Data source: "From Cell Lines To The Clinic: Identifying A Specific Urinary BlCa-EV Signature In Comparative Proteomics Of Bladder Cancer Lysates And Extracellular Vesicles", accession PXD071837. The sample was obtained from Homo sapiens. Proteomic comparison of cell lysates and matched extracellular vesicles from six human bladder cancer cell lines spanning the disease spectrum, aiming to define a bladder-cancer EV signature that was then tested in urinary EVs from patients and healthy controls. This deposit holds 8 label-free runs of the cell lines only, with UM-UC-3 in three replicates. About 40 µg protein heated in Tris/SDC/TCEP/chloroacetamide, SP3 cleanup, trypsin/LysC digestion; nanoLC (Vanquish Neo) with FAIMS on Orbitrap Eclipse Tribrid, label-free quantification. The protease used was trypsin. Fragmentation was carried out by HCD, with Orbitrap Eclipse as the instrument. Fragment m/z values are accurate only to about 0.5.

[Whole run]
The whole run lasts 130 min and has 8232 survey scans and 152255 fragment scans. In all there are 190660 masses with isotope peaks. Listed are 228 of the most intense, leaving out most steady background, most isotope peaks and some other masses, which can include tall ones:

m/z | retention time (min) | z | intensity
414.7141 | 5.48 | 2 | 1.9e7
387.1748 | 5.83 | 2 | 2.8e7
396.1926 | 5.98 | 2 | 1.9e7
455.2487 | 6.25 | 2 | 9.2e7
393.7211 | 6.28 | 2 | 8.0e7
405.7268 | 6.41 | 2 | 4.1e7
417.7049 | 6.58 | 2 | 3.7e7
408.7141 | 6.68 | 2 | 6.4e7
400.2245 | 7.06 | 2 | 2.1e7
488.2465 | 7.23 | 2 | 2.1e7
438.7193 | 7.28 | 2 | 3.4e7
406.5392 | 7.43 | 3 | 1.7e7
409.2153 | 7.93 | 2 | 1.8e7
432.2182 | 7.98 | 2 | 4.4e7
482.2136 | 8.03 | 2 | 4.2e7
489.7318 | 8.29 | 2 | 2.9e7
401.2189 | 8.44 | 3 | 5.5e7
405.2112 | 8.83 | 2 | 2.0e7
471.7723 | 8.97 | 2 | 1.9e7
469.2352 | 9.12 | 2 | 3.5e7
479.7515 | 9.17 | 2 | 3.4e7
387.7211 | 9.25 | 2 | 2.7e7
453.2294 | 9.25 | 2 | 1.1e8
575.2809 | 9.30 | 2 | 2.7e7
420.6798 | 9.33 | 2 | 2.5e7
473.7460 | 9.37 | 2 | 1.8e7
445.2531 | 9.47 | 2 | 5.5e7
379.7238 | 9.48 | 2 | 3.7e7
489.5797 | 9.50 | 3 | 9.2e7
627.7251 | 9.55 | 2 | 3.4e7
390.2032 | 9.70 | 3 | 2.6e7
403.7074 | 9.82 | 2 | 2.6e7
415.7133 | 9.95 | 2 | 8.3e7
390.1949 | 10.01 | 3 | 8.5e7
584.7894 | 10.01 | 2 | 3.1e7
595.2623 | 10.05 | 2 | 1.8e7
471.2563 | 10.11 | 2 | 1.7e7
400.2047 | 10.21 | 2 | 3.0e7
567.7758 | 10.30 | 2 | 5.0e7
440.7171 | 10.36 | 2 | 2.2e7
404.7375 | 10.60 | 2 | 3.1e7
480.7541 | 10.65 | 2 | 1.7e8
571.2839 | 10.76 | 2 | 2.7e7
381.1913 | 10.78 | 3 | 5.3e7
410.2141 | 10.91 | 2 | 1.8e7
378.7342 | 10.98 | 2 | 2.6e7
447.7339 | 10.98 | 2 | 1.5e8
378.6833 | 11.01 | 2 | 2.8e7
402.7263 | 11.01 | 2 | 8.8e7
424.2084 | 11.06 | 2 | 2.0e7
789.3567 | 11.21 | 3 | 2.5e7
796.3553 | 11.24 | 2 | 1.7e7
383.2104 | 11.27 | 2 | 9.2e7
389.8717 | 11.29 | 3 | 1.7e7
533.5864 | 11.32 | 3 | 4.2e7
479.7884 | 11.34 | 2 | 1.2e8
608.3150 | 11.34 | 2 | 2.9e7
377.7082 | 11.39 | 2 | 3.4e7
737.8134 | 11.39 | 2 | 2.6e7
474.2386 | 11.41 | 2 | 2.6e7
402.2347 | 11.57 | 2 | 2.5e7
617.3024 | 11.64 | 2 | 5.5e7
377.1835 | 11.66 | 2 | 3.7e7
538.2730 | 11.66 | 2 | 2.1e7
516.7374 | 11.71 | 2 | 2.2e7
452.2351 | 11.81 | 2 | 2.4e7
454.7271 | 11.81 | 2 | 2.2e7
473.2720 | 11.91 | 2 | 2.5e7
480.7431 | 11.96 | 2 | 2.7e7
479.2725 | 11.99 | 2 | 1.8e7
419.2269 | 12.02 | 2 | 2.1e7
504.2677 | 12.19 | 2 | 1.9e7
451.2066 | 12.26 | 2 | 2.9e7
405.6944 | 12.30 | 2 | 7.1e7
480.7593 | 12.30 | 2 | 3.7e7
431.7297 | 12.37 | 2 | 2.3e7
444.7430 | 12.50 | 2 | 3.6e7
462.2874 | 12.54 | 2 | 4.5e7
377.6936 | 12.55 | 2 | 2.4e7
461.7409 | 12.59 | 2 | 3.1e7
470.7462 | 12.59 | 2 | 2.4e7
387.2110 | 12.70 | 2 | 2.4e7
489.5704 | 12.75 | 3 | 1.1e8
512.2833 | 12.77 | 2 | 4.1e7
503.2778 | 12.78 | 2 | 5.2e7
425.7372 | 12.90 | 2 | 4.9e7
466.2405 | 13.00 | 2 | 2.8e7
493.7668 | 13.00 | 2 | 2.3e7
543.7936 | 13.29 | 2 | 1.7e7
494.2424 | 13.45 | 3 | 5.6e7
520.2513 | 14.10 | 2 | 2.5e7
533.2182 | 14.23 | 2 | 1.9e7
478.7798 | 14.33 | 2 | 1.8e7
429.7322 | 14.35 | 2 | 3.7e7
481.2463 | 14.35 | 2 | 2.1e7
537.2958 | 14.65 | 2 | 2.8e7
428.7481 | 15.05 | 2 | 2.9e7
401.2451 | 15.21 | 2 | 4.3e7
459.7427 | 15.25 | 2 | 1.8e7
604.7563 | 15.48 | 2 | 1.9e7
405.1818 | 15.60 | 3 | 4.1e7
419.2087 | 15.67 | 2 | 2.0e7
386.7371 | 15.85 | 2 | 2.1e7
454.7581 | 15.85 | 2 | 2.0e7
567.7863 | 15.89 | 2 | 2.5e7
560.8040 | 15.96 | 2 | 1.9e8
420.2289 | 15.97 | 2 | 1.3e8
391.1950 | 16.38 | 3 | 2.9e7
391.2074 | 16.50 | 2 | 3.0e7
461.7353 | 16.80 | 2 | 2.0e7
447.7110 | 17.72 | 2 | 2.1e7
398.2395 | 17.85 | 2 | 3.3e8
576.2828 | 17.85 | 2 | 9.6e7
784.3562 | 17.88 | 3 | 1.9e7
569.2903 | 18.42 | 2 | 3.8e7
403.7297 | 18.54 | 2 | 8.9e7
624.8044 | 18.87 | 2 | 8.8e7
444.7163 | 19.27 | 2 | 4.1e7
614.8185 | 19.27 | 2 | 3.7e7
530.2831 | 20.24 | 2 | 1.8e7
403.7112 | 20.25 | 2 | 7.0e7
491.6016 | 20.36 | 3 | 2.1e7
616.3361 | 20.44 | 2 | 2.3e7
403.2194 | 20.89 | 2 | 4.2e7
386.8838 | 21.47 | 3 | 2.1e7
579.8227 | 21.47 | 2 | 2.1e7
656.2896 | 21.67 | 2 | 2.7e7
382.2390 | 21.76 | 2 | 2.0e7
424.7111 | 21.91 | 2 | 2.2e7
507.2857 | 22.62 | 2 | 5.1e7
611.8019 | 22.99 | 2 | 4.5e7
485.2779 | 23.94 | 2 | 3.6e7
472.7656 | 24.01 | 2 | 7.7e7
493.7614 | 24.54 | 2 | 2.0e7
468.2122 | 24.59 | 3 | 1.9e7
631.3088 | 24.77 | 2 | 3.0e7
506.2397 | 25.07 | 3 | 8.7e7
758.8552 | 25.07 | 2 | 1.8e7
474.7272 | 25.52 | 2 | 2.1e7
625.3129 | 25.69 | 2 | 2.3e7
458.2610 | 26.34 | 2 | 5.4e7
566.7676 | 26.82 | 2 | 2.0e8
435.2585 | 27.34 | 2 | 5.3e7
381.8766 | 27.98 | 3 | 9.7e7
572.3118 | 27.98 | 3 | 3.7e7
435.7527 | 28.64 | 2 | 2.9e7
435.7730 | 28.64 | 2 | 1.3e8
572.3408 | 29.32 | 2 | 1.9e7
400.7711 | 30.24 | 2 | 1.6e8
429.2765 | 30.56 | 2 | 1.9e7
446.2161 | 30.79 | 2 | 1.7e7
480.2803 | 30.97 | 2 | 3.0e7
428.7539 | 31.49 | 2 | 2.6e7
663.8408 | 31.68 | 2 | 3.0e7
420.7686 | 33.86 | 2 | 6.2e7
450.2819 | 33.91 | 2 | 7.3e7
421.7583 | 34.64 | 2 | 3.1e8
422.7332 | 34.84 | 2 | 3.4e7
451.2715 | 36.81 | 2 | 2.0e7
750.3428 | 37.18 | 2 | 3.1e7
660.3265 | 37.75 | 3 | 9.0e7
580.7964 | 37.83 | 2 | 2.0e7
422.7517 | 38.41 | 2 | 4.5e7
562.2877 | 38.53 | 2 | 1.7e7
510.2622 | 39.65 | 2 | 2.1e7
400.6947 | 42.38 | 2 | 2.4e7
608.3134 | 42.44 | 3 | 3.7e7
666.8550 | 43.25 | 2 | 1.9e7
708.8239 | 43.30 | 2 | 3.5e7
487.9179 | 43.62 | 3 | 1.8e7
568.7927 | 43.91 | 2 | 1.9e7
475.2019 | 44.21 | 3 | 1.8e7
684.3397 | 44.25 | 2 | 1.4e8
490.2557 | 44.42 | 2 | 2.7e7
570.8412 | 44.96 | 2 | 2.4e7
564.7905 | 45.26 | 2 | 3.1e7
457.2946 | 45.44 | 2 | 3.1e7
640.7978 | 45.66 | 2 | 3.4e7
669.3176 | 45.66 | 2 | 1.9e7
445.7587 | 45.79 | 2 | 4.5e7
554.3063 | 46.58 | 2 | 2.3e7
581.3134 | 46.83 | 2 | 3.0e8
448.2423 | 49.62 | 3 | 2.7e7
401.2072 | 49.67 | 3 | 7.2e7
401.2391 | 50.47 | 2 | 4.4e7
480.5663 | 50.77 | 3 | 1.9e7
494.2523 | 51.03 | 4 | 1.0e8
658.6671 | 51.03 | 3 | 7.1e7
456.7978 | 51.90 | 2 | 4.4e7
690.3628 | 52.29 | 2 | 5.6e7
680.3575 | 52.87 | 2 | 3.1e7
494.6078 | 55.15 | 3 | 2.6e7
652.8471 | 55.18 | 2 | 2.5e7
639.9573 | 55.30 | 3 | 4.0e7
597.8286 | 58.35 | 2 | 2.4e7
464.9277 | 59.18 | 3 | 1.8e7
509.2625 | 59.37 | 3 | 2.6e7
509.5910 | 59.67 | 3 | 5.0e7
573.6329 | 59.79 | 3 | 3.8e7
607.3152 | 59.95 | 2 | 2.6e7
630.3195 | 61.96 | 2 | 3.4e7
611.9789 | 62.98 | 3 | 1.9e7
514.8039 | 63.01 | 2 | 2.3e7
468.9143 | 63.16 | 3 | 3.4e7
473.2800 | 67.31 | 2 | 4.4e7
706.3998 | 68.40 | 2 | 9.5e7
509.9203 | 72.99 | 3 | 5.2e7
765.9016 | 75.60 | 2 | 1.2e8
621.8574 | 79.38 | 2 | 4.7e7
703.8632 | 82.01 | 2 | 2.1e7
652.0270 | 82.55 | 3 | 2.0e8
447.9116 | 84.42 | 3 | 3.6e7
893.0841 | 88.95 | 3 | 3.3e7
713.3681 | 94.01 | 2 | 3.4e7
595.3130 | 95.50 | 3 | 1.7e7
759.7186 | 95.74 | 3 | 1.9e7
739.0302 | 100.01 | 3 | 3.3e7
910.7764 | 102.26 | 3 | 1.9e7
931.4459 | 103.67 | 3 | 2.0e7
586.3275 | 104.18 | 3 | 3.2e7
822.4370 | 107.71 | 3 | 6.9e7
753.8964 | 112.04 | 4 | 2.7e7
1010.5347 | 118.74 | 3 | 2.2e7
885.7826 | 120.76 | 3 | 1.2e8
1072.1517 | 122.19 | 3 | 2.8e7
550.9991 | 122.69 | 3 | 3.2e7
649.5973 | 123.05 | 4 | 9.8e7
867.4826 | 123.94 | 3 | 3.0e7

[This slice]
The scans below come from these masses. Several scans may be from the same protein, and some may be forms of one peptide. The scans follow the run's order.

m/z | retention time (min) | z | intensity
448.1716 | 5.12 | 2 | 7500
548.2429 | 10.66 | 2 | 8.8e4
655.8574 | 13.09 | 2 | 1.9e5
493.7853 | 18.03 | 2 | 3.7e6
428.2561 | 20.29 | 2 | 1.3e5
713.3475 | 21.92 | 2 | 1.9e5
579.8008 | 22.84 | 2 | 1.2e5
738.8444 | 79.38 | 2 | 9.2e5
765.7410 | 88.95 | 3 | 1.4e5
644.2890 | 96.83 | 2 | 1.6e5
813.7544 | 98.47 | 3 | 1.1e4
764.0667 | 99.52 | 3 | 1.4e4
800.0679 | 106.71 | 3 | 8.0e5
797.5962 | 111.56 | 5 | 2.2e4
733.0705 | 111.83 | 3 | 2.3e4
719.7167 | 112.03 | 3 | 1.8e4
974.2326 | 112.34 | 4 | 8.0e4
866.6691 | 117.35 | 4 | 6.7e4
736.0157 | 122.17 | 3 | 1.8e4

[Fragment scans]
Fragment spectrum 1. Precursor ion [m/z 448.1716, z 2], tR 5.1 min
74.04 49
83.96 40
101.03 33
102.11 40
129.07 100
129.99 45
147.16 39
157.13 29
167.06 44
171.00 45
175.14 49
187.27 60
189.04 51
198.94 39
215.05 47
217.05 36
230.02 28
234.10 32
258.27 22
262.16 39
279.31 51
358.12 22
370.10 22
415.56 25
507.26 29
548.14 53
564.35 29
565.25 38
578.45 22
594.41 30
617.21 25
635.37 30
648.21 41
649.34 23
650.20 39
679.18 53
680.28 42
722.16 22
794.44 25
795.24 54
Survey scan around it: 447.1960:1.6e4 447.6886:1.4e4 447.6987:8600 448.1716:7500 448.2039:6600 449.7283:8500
Peptide: EMDEEDK, probable, 90%
From: Translation machinery-associated protein 7 (TMA7, Q9Y2S6)
Peak assignments: 147.16 (y(1)); 262.16 (y(2)); 635.37 (y(5)); 129.07 (y(1)-H2O); 358.12 (b(3)-H2O); 102.11 (a(1))

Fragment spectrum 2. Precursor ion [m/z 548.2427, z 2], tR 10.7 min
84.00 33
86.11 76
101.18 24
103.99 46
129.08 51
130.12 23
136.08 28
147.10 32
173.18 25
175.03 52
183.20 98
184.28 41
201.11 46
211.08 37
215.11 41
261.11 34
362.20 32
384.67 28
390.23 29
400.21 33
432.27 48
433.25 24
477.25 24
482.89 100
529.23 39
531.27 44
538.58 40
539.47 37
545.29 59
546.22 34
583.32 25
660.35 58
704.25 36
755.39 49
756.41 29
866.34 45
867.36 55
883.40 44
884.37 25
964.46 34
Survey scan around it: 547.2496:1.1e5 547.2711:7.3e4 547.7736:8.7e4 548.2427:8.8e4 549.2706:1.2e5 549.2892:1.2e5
Peptide: MPYNEAENK, confident, 99%
From: tRNA dimethylallyltransferase (TRIT1, Q9H3H1)
Peak assignments: 147.10 (y(1)); 261.11 (y(2)); 390.23 (y(3)); 704.25 (y(6)); 867.36 (y(7)); 964.46 (y(8)); 482.89 (y(8)++); 129.08 (y(1)-H2O); 211.08 (b(2)-H2O); 201.11 (a(2)); 136.08 (imm Y)

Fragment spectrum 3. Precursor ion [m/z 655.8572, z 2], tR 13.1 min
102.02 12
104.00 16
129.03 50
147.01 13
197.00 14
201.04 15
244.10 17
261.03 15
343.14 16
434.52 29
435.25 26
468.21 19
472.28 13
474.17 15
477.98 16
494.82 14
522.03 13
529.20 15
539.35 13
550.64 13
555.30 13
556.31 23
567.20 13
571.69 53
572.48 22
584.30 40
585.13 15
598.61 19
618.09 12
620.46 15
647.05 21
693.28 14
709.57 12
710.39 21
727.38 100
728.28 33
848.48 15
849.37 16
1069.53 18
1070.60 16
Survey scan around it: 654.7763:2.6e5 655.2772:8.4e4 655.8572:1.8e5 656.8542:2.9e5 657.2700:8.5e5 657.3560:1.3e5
Peptide: KIENVPTGPNNK, confident, 99%
From: Peptidyl-prolyl cis-trans isomerase H (PPIH, O43447)
Peak assignments: 147.01 (y(1)); 261.03 (y(2)); 472.28 (y(4)); 529.20 (y(5)); 727.38 (y(7)); 1069.53 (y(10)); 584.30 (b(5)); 129.03 (y(1)-H2O); 244.10 (y(2)-NH3); 468.21 (b(4)-NH3); 567.20 (b(5)-NH3); 343.14 (a(3)); 556.31 (a(5)); 647.05 (prec-H2O++); 585.13 (b(5) isotope); 728.28 (y(7) isotope)

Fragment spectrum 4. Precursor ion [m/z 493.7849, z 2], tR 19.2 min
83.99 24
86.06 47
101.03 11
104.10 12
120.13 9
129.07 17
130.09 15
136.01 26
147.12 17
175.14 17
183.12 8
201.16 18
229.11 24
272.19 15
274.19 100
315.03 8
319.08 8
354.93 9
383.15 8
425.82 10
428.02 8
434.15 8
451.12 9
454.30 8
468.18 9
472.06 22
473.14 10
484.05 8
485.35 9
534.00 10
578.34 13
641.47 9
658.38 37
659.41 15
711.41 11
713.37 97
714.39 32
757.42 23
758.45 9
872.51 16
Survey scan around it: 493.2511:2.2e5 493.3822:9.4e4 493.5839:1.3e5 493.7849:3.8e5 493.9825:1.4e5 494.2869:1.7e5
Peptide: EVGGEKIVR, possible, 50%; alternatively other, possible, 50%
From: G patch domain-containing protein 8 (GPATCH8, Q9UKJ3), if the peptide is right
Peak assignments: 175.14 (y(1)); 274.19 (y(2)); 758.45 (y(7)); 229.11 (b(2)); 472.06 (b(5)); 713.37 (b(7)); 454.30 (b(5)-H2O); 201.16 (a(2)); 86.06 (imm L/I); 714.39 (b(7) isotope)

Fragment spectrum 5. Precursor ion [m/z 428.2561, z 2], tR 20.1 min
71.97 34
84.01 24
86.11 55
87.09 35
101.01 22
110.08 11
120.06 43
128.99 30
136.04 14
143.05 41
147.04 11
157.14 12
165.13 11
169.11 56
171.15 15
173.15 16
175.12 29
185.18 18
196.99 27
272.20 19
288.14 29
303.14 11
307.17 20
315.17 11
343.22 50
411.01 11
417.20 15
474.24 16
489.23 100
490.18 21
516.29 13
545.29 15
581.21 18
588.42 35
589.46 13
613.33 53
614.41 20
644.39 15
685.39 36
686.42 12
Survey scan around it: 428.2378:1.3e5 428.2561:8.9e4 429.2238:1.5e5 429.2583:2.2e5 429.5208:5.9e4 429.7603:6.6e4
Peptide: AVPVGSGLR, confident, 99%
From: tRNA dimethylallyltransferase (TRIT1, Q9H3H1)
Peak assignments: 175.12 (y(1)); 288.14 (y(2)); 489.23 (y(5)); 588.42 (y(6)); 685.39 (y(7)); 343.22 (y(7)++); 171.15 (b(2)); 157.14 (y(1)-H2O); 143.05 (a(2)); 71.97 (imm V); 86.11 (imm L/I); 490.18 (y(5) isotope); 589.46 (y(6) isotope); 686.42 (y(7) isotope)

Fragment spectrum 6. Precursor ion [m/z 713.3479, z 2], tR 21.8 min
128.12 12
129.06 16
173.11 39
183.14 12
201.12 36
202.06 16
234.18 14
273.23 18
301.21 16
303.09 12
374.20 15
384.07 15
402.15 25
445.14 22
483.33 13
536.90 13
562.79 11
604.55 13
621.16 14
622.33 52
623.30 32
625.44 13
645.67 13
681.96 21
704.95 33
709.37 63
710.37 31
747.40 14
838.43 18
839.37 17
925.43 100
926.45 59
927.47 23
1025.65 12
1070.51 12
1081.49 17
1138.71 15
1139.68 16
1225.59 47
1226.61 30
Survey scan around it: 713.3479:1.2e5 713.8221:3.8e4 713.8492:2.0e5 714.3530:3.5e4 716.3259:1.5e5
Peptide: VTSGGVSESPSGFSK, confident, 99%
From: Serine/threonine-protein kinase Chk1 (CHEK1, O14757)
Peak assignments: 234.18 (y(2)); 622.33 (y(6)); 709.37 (y(7)); 838.43 (y(8)); 925.43 (y(9)); 1081.49 (y(11)); 1138.71 (y(12)); 1225.59 (y(13)); 201.12 (b(2)); 402.15 (b(5)); 129.06 (y(1)-H2O); 183.14 (b(2)-H2O); 384.07 (b(5)-H2O); 483.33 (b(6)-H2O); 173.11 (a(2)); 374.20 (a(5)); 710.37 (y(7) isotope); 926.45 (y(9) isotope); 1226.61 (y(13) isotope)

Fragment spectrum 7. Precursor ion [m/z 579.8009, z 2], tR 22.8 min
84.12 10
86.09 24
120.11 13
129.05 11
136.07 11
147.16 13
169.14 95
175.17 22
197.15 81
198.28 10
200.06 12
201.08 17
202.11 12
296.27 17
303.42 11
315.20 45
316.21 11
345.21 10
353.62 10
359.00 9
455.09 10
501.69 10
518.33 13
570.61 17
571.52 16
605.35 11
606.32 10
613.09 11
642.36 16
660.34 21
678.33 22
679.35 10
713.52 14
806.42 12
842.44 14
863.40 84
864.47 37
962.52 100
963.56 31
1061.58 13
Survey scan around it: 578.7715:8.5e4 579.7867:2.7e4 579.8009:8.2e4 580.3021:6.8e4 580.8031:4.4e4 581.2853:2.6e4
Peptide: PVVGQC[Carbamidomethyl]TIER, confident, 99%
From: Myoferlin (MYOF, Q9NZM1)
Peak assignments: 175.17 (y(1)); 518.33 (y(4)); 678.33 (y(5)); 806.42 (y(6)); 863.40 (y(7)); 962.52 (y(8)); 1061.58 (y(9)); 197.15 (b(2)); 296.27 (b(3)); 660.34 (y(5)-H2O); 169.14 (a(2)); 86.09 (imm L/I); 679.35 (y(5) isotope); 864.47 (y(7) isotope); 963.56 (y(8) isotope)

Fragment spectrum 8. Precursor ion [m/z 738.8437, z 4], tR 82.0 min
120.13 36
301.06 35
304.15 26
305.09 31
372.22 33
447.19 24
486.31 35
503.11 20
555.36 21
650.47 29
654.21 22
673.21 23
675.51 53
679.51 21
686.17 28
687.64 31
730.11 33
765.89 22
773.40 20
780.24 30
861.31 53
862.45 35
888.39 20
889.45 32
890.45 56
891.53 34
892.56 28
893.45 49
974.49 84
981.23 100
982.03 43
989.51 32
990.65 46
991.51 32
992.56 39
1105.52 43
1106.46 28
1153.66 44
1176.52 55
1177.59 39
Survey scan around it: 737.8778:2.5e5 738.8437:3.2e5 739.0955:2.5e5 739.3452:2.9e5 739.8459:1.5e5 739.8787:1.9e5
Peptide: HVN[Deamidated]GQDQIVPGLYAC[Carbamidomethyl]GEAAC[Carbamidomethyl]ASVHGANR, likely, 80%; alternatively other, unlikely, 20%
From: Succinate dehydrogenase [ubiquinone] flavoprotein subunit, mitochondrial (SDHA, P31040), if the peptide is right
Peak assignments: 486.31 (y(9)++); 650.47 (y(13)++); 730.11 (y(14)++); 765.89 (y(15)++); 981.23 (y(19)++); 687.64 (y(20)+++); 780.24 (b(7)); 893.45 (b(8)); 447.19 (b(8)++); 992.56 (b(9)); 974.49 (b(9)-H2O)

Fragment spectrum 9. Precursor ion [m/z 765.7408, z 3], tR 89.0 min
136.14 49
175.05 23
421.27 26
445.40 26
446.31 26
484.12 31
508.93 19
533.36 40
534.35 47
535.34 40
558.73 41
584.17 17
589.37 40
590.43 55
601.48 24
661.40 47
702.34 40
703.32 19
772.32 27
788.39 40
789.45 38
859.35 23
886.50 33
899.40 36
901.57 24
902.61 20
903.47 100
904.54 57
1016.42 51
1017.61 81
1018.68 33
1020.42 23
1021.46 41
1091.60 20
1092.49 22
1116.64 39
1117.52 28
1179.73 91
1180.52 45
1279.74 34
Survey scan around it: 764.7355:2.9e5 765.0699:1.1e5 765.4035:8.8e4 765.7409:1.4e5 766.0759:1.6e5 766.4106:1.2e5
Peptide: IGHLLPEEQVYLNQQSGTIR, confident, 99%
From: E3 ubiquitin-protein ligase UBR5 (UBR5, O95071)
Peak assignments: 175.05 (y(1)); 446.31 (y(4)); 533.36 (y(5)); 661.40 (y(6)); 789.45 (y(7)); 903.47 (y(8)); 1016.42 (y(9)); 508.93 (y(9)++); 1179.73 (y(10)); 590.43 (y(10)++); 1091.60 (y(19)++); 421.27 (b(4)); 534.35 (b(5)); 445.40 (b(8)++); 1017.61 (b(9)); 1116.64 (b(10)); 558.73 (b(10)++); 1279.74 (b(11)); 886.50 (y(8)-NH3); 136.14 (imm Y); 904.54 (y(8) isotope); 1018.68 (b(9) isotope); 1117.52 (b(10) isotope)

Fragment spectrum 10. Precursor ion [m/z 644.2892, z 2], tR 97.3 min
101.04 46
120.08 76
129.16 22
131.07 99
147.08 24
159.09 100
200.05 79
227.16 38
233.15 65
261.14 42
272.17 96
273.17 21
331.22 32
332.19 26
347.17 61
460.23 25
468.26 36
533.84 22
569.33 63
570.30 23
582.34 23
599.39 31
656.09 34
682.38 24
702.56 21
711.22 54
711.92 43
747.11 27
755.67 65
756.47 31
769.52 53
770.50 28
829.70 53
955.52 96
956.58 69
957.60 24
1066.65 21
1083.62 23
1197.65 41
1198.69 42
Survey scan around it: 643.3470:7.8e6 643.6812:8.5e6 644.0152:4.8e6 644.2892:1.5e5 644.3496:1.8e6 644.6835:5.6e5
Peptide: SMIM[Oxidation]FGSQENK, probable, 90%
From: E3 ubiquitin-protein ligase UBR5 (UBR5, O95071)
Peak assignments: 147.08 (y(1)); 261.14 (y(2)); 129.16 (y(1)-H2O); 120.08 (imm F)

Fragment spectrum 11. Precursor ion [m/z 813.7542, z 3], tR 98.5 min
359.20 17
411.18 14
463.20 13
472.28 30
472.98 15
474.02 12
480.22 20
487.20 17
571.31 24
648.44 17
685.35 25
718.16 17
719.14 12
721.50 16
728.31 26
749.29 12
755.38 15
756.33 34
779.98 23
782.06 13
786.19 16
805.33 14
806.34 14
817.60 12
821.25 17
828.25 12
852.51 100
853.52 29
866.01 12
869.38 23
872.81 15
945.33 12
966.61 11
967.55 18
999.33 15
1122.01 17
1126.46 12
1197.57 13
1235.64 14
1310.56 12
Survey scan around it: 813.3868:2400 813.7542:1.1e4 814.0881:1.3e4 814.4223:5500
Peptide: QIHTLYLDNTNC[Carbamidomethyl]NPALVLPSR, confident, 99%
From: 5' exonuclease Apollo (DCLRE1B, Q9H816)
Peak assignments: 359.20 (y(3)); 472.28 (y(4)); 571.31 (y(5)); 755.38 (y(7)); 852.51 (y(8)); 966.61 (y(9)); 1126.46 (y(10)); 786.19 (y(14)++); 480.22 (b(4)); 756.33 (b(6)); 463.20 (b(4)-NH3); 967.55 (b(8)-NH3); 648.44 (b(11)-H2O++); 728.31 (y(13)++ or b(12)-H2O++); 869.38 (b(7) or b(15)-H2O++); 853.52 (y(8) isotope)

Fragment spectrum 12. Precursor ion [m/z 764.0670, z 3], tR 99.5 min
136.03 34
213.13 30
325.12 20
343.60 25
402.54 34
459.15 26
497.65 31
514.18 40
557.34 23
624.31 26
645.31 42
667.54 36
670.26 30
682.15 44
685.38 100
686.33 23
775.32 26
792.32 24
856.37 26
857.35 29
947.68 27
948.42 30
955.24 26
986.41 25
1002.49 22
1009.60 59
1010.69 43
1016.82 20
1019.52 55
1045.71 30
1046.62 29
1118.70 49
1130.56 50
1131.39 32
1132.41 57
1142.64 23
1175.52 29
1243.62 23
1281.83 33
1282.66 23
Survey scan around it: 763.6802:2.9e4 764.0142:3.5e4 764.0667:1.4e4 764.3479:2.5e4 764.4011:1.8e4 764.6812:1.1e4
Peptide: RLLSSGFEEVYPNLPADVQR, probable, 90%
From: Ran-binding protein 6 (RANBP6, O60518)
Peak assignments: 402.54 (y(3)); 685.38 (y(6)); 343.60 (y(6)++); 1009.60 (y(9)); 557.34 (b(5)); 1019.52 (b(9)); 1118.70 (b(10)); 1281.83 (b(11)); 136.03 (imm Y); 686.33 (y(6) isotope); 1010.69 (y(9) isotope); 1282.66 (b(11) isotope)

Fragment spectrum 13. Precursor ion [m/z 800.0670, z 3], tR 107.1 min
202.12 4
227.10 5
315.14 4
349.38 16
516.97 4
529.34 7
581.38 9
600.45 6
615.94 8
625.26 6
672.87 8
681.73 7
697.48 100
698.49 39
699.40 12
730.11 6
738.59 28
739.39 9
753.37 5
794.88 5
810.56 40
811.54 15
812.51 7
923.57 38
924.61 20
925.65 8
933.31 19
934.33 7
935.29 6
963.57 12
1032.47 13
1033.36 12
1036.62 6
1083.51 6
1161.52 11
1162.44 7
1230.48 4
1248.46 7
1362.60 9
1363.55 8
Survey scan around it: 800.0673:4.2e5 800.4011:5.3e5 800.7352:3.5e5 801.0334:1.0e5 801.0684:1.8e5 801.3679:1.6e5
Peptide: DRDNDSDDVESNLLLPAGIALR, confident, 99%
From: Myoferlin (MYOF, Q9NZM1)
Peak assignments: 529.34 (y(5)); 600.45 (y(6)); 697.48 (y(7)); 349.38 (y(7)++); 810.56 (y(8)); 923.57 (y(9)); 1036.62 (y(10)); 933.31 (b(8)); 1032.47 (b(9)); 516.97 (b(9)++); 1161.52 (b(10)); 581.38 (b(10)++); 1248.46 (b(11)); 1362.60 (b(12)); 681.73 (b(12)++); 738.59 (b(13)++); 794.88 (b(14)++); 1230.48 (b(11)-H2O); 615.94 (b(11)-H2O++); 672.87 (b(12)-H2O++); 698.49 (y(7) isotope); 811.54 (y(8) isotope); 924.61 (y(9) isotope); 934.33 (b(8) isotope); 1162.44 (b(10) isotope); 1363.55 (b(12) isotope)

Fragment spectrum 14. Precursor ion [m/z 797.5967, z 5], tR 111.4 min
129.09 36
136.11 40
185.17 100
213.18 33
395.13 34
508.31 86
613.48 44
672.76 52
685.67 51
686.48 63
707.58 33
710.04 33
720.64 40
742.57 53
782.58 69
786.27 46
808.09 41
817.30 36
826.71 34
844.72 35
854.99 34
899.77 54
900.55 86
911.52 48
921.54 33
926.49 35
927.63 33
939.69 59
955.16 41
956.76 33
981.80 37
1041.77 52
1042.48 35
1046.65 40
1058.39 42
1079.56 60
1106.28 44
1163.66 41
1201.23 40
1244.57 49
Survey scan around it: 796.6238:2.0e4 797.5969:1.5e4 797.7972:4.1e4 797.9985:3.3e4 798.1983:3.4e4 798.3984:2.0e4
Peptide: VLQN[Deamidated]GGDKLETMPLYLEDDIRPDIKDDIYDPTYK, likely, 80%; alternatively other, unlikely, 20%
From: Stearoyl-CoA desaturase (SCD, O00767), if the peptide is right
Peak assignments: 508.31 (y(4)); 786.27 (y(6)); 899.77 (y(7)); 1041.77 (y(17)++); 1106.28 (y(18)++); 1244.57 (y(20)++); 213.18 (b(2)); 926.49 (b(9)); 185.17 (a(2)); 136.11 (imm Y)

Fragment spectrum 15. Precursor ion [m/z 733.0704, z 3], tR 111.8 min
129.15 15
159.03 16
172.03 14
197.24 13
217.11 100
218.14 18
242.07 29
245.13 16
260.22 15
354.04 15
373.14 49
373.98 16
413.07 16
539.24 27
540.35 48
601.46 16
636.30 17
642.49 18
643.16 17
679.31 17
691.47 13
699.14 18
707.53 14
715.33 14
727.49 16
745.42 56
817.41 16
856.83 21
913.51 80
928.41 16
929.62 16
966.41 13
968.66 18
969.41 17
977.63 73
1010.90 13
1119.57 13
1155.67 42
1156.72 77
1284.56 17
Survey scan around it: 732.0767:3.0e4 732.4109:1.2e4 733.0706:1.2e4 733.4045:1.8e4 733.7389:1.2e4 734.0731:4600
Peptide: MIQIEWIKPELAPVSSDLK, confident, 99%
From: Interleukin-31 receptor subunit alpha (IL31RA, Q8NI17)
Peak assignments: 260.22 (y(2)); 745.42 (y(7)); 929.62 (y(9)); 1155.67 (y(11)); 642.49 (y(12)++); 699.14 (y(13)++); 856.83 (y(15)++); 245.13 (b(2)); 373.14 (b(3)); 691.47 (b(11)++); 969.41 (b(17)++); 129.15 (y(1)-H2O); 217.11 (a(2)); 159.03 (imm W); 373.98 (b(3) isotope)

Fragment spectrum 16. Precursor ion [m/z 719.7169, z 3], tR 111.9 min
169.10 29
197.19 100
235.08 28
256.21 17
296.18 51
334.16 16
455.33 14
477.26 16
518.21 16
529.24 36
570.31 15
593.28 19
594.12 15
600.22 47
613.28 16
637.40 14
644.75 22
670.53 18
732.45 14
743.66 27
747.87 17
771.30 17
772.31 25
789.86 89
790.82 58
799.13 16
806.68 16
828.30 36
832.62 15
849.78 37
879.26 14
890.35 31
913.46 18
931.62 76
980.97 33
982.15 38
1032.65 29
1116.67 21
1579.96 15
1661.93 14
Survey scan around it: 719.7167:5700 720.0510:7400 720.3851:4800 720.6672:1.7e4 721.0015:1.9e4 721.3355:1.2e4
Peptide: PVVPWPHVEGVEVDLESIR, probable, 90%
From: N-acetylgalactosaminyltransferase 7 (GALNT7, Q86SF2)
Peak assignments: 732.45 (y(6)); 1116.67 (y(10)); 789.86 (y(14)++); 931.62 (y(16)++); 980.97 (y(17)++); 197.19 (b(2)); 296.18 (b(3)); 771.30 (b(14)++); 169.10 (a(2))

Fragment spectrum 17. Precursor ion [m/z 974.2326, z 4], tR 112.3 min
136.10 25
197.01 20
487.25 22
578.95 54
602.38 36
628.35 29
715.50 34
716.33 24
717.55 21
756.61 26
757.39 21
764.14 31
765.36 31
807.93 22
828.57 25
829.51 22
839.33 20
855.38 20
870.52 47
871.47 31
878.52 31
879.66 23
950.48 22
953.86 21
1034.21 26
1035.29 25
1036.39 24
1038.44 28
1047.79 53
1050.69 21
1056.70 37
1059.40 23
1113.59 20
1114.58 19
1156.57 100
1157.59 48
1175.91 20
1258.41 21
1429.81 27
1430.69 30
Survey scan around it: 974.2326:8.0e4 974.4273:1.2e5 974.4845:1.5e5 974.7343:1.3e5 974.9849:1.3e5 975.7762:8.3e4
Peptide: LVQGISFSQPTC[Carbamidomethyl]PDHMLLNSQLLGTPGSSQNPWQR, possible, 60%; alternatively other, possible, 40%
From: Serine/threonine-protein kinase Chk1 (CHEK1, O14757), if the peptide is right
Peak assignments: 828.57 (y(6)); 1059.40 (y(9)); 1156.57 (y(10)); 578.95 (y(10)++); 878.52 (y(16)++); 1050.69 (y(28)+++); 1113.59 (b(20)++); 1157.59 (y(10) isotope)

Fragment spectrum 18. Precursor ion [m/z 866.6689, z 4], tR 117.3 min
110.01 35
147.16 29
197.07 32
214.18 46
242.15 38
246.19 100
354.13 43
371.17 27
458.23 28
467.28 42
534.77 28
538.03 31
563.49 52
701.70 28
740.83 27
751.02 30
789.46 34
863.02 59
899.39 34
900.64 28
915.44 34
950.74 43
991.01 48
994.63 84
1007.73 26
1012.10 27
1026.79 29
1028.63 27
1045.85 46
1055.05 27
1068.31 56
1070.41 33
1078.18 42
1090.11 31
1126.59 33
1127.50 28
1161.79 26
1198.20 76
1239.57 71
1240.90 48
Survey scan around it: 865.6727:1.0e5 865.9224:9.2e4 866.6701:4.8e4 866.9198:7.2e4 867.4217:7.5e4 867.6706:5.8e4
Peptide: QLELMQDQGALEQLC[Carbamidomethyl]HSVMEAHPQVVMDVK, probable, 90%
From: Glutamyl-tRNA(Gln) amidotransferase subunit B, mitochondrial (GATB, O75879)
Peak assignments: 147.16 (y(1)); 246.19 (y(2)); 915.44 (y(8)); 458.23 (y(8)++); 1239.57 (y(22)++); 950.74 (y(25)+++); 242.15 (b(2)); 371.17 (b(3)); 214.18 (a(2)); 110.01 (imm H)

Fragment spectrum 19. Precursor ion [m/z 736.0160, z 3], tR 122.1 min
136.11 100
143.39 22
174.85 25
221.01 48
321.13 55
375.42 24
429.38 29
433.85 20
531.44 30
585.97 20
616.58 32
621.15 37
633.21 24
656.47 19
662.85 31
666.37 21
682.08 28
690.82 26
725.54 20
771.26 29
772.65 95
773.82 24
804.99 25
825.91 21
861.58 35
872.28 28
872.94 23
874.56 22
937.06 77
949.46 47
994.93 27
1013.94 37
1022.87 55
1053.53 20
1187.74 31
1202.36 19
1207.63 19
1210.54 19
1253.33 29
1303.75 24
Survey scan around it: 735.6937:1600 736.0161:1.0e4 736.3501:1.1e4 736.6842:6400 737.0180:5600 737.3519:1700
Peptide: YGIESIYQAMTHFAC[Carbamidomethyl]LSSK, confident, 99%
From: Protein unc-13 homolog B (UNC13B, O14795)
Peak assignments: 321.13 (y(3)); 949.46 (y(8)); 690.82 (y(12)++); 772.65 (y(13)++); 872.28 (y(15)++); 937.06 (y(16)++); 662.85 (y(17)+++); 221.01 (b(2)); 771.26 (b(13)++); 136.11 (imm Y)

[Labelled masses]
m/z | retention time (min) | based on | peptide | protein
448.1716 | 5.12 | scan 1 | EMDEEDK | TMA7
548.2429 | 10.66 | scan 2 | MPYNEAENK | TRIT1
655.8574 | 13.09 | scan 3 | KIENVPTGPNNK | PPIH
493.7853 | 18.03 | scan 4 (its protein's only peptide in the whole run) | EVGGEKIVR (uncertain) | GPATCH8, if the peptide is right (rests on one peptide)
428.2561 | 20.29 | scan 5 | AVPVGSGLR | TRIT1
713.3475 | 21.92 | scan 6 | VTSGGVSESPSGFSK | CHEK1
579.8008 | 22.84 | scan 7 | PVVGQC[Carbamidomethyl]TIER | MYOF
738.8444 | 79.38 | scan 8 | HVN[Deamidated]GQDQIVPGLYAC[Carbamidomethyl]GEAAC[Carbamidomethyl]ASVHGANR (uncertain) | SDHA, if the peptide is right
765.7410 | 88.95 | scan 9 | IGHLLPEEQVYLNQQSGTIR | UBR5
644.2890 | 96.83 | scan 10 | SMIM[Oxidation]FGSQENK | UBR5
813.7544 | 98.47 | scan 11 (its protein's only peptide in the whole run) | QIHTLYLDNTNC[Carbamidomethyl]NPALVLPSR | DCLRE1B (rests on one peptide)
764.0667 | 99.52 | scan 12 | RLLSSGFEEVYPNLPADVQR | RANBP6
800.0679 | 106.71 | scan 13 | DRDNDSDDVESNLLLPAGIALR | MYOF
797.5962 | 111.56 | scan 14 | VLQN[Deamidated]GGDKLETMPLYLEDDIRPDIKDDIYDPTYK (uncertain) | SCD, if the peptide is right
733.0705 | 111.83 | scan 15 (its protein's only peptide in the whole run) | MIQIEWIKPELAPVSSDLK | IL31RA (rests on one peptide)
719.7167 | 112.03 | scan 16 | PVVPWPHVEGVEVDLESIR | GALNT7
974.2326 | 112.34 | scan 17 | LVQGISFSQPTC[Carbamidomethyl]PDHMLLNSQLLGTPGSSQNPWQR (uncertain) | CHEK1, if the peptide is right
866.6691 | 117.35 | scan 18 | QLELMQDQGALEQLC[Carbamidomethyl]HSVMEAHPQVVMDVK | GATB
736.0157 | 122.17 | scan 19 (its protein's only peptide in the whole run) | YGIESIYQAMTHFAC[Carbamidomethyl]LSSK | UNC13B (rests on one peptide)

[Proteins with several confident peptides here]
- Scans 2 and 5: 2 peptides of tRNA dimethylallyltransferase (TRIT1, Q9H3H1). These scans cover residues 9-17 and 383-391 of its 467 residues.
- Scans 7 and 13: 2 peptides of Myoferlin (MYOF, Q9NZM1). These scans cover residues 335-356 and 1387-1396 of its 2061 residues.
- Scans 9 and 10: 2 peptides of E3 ubiquitin-protein ligase UBR5 (UBR5, O95071). These scans cover residues 1341-1351 and 1360-1379 of its 2799 residues.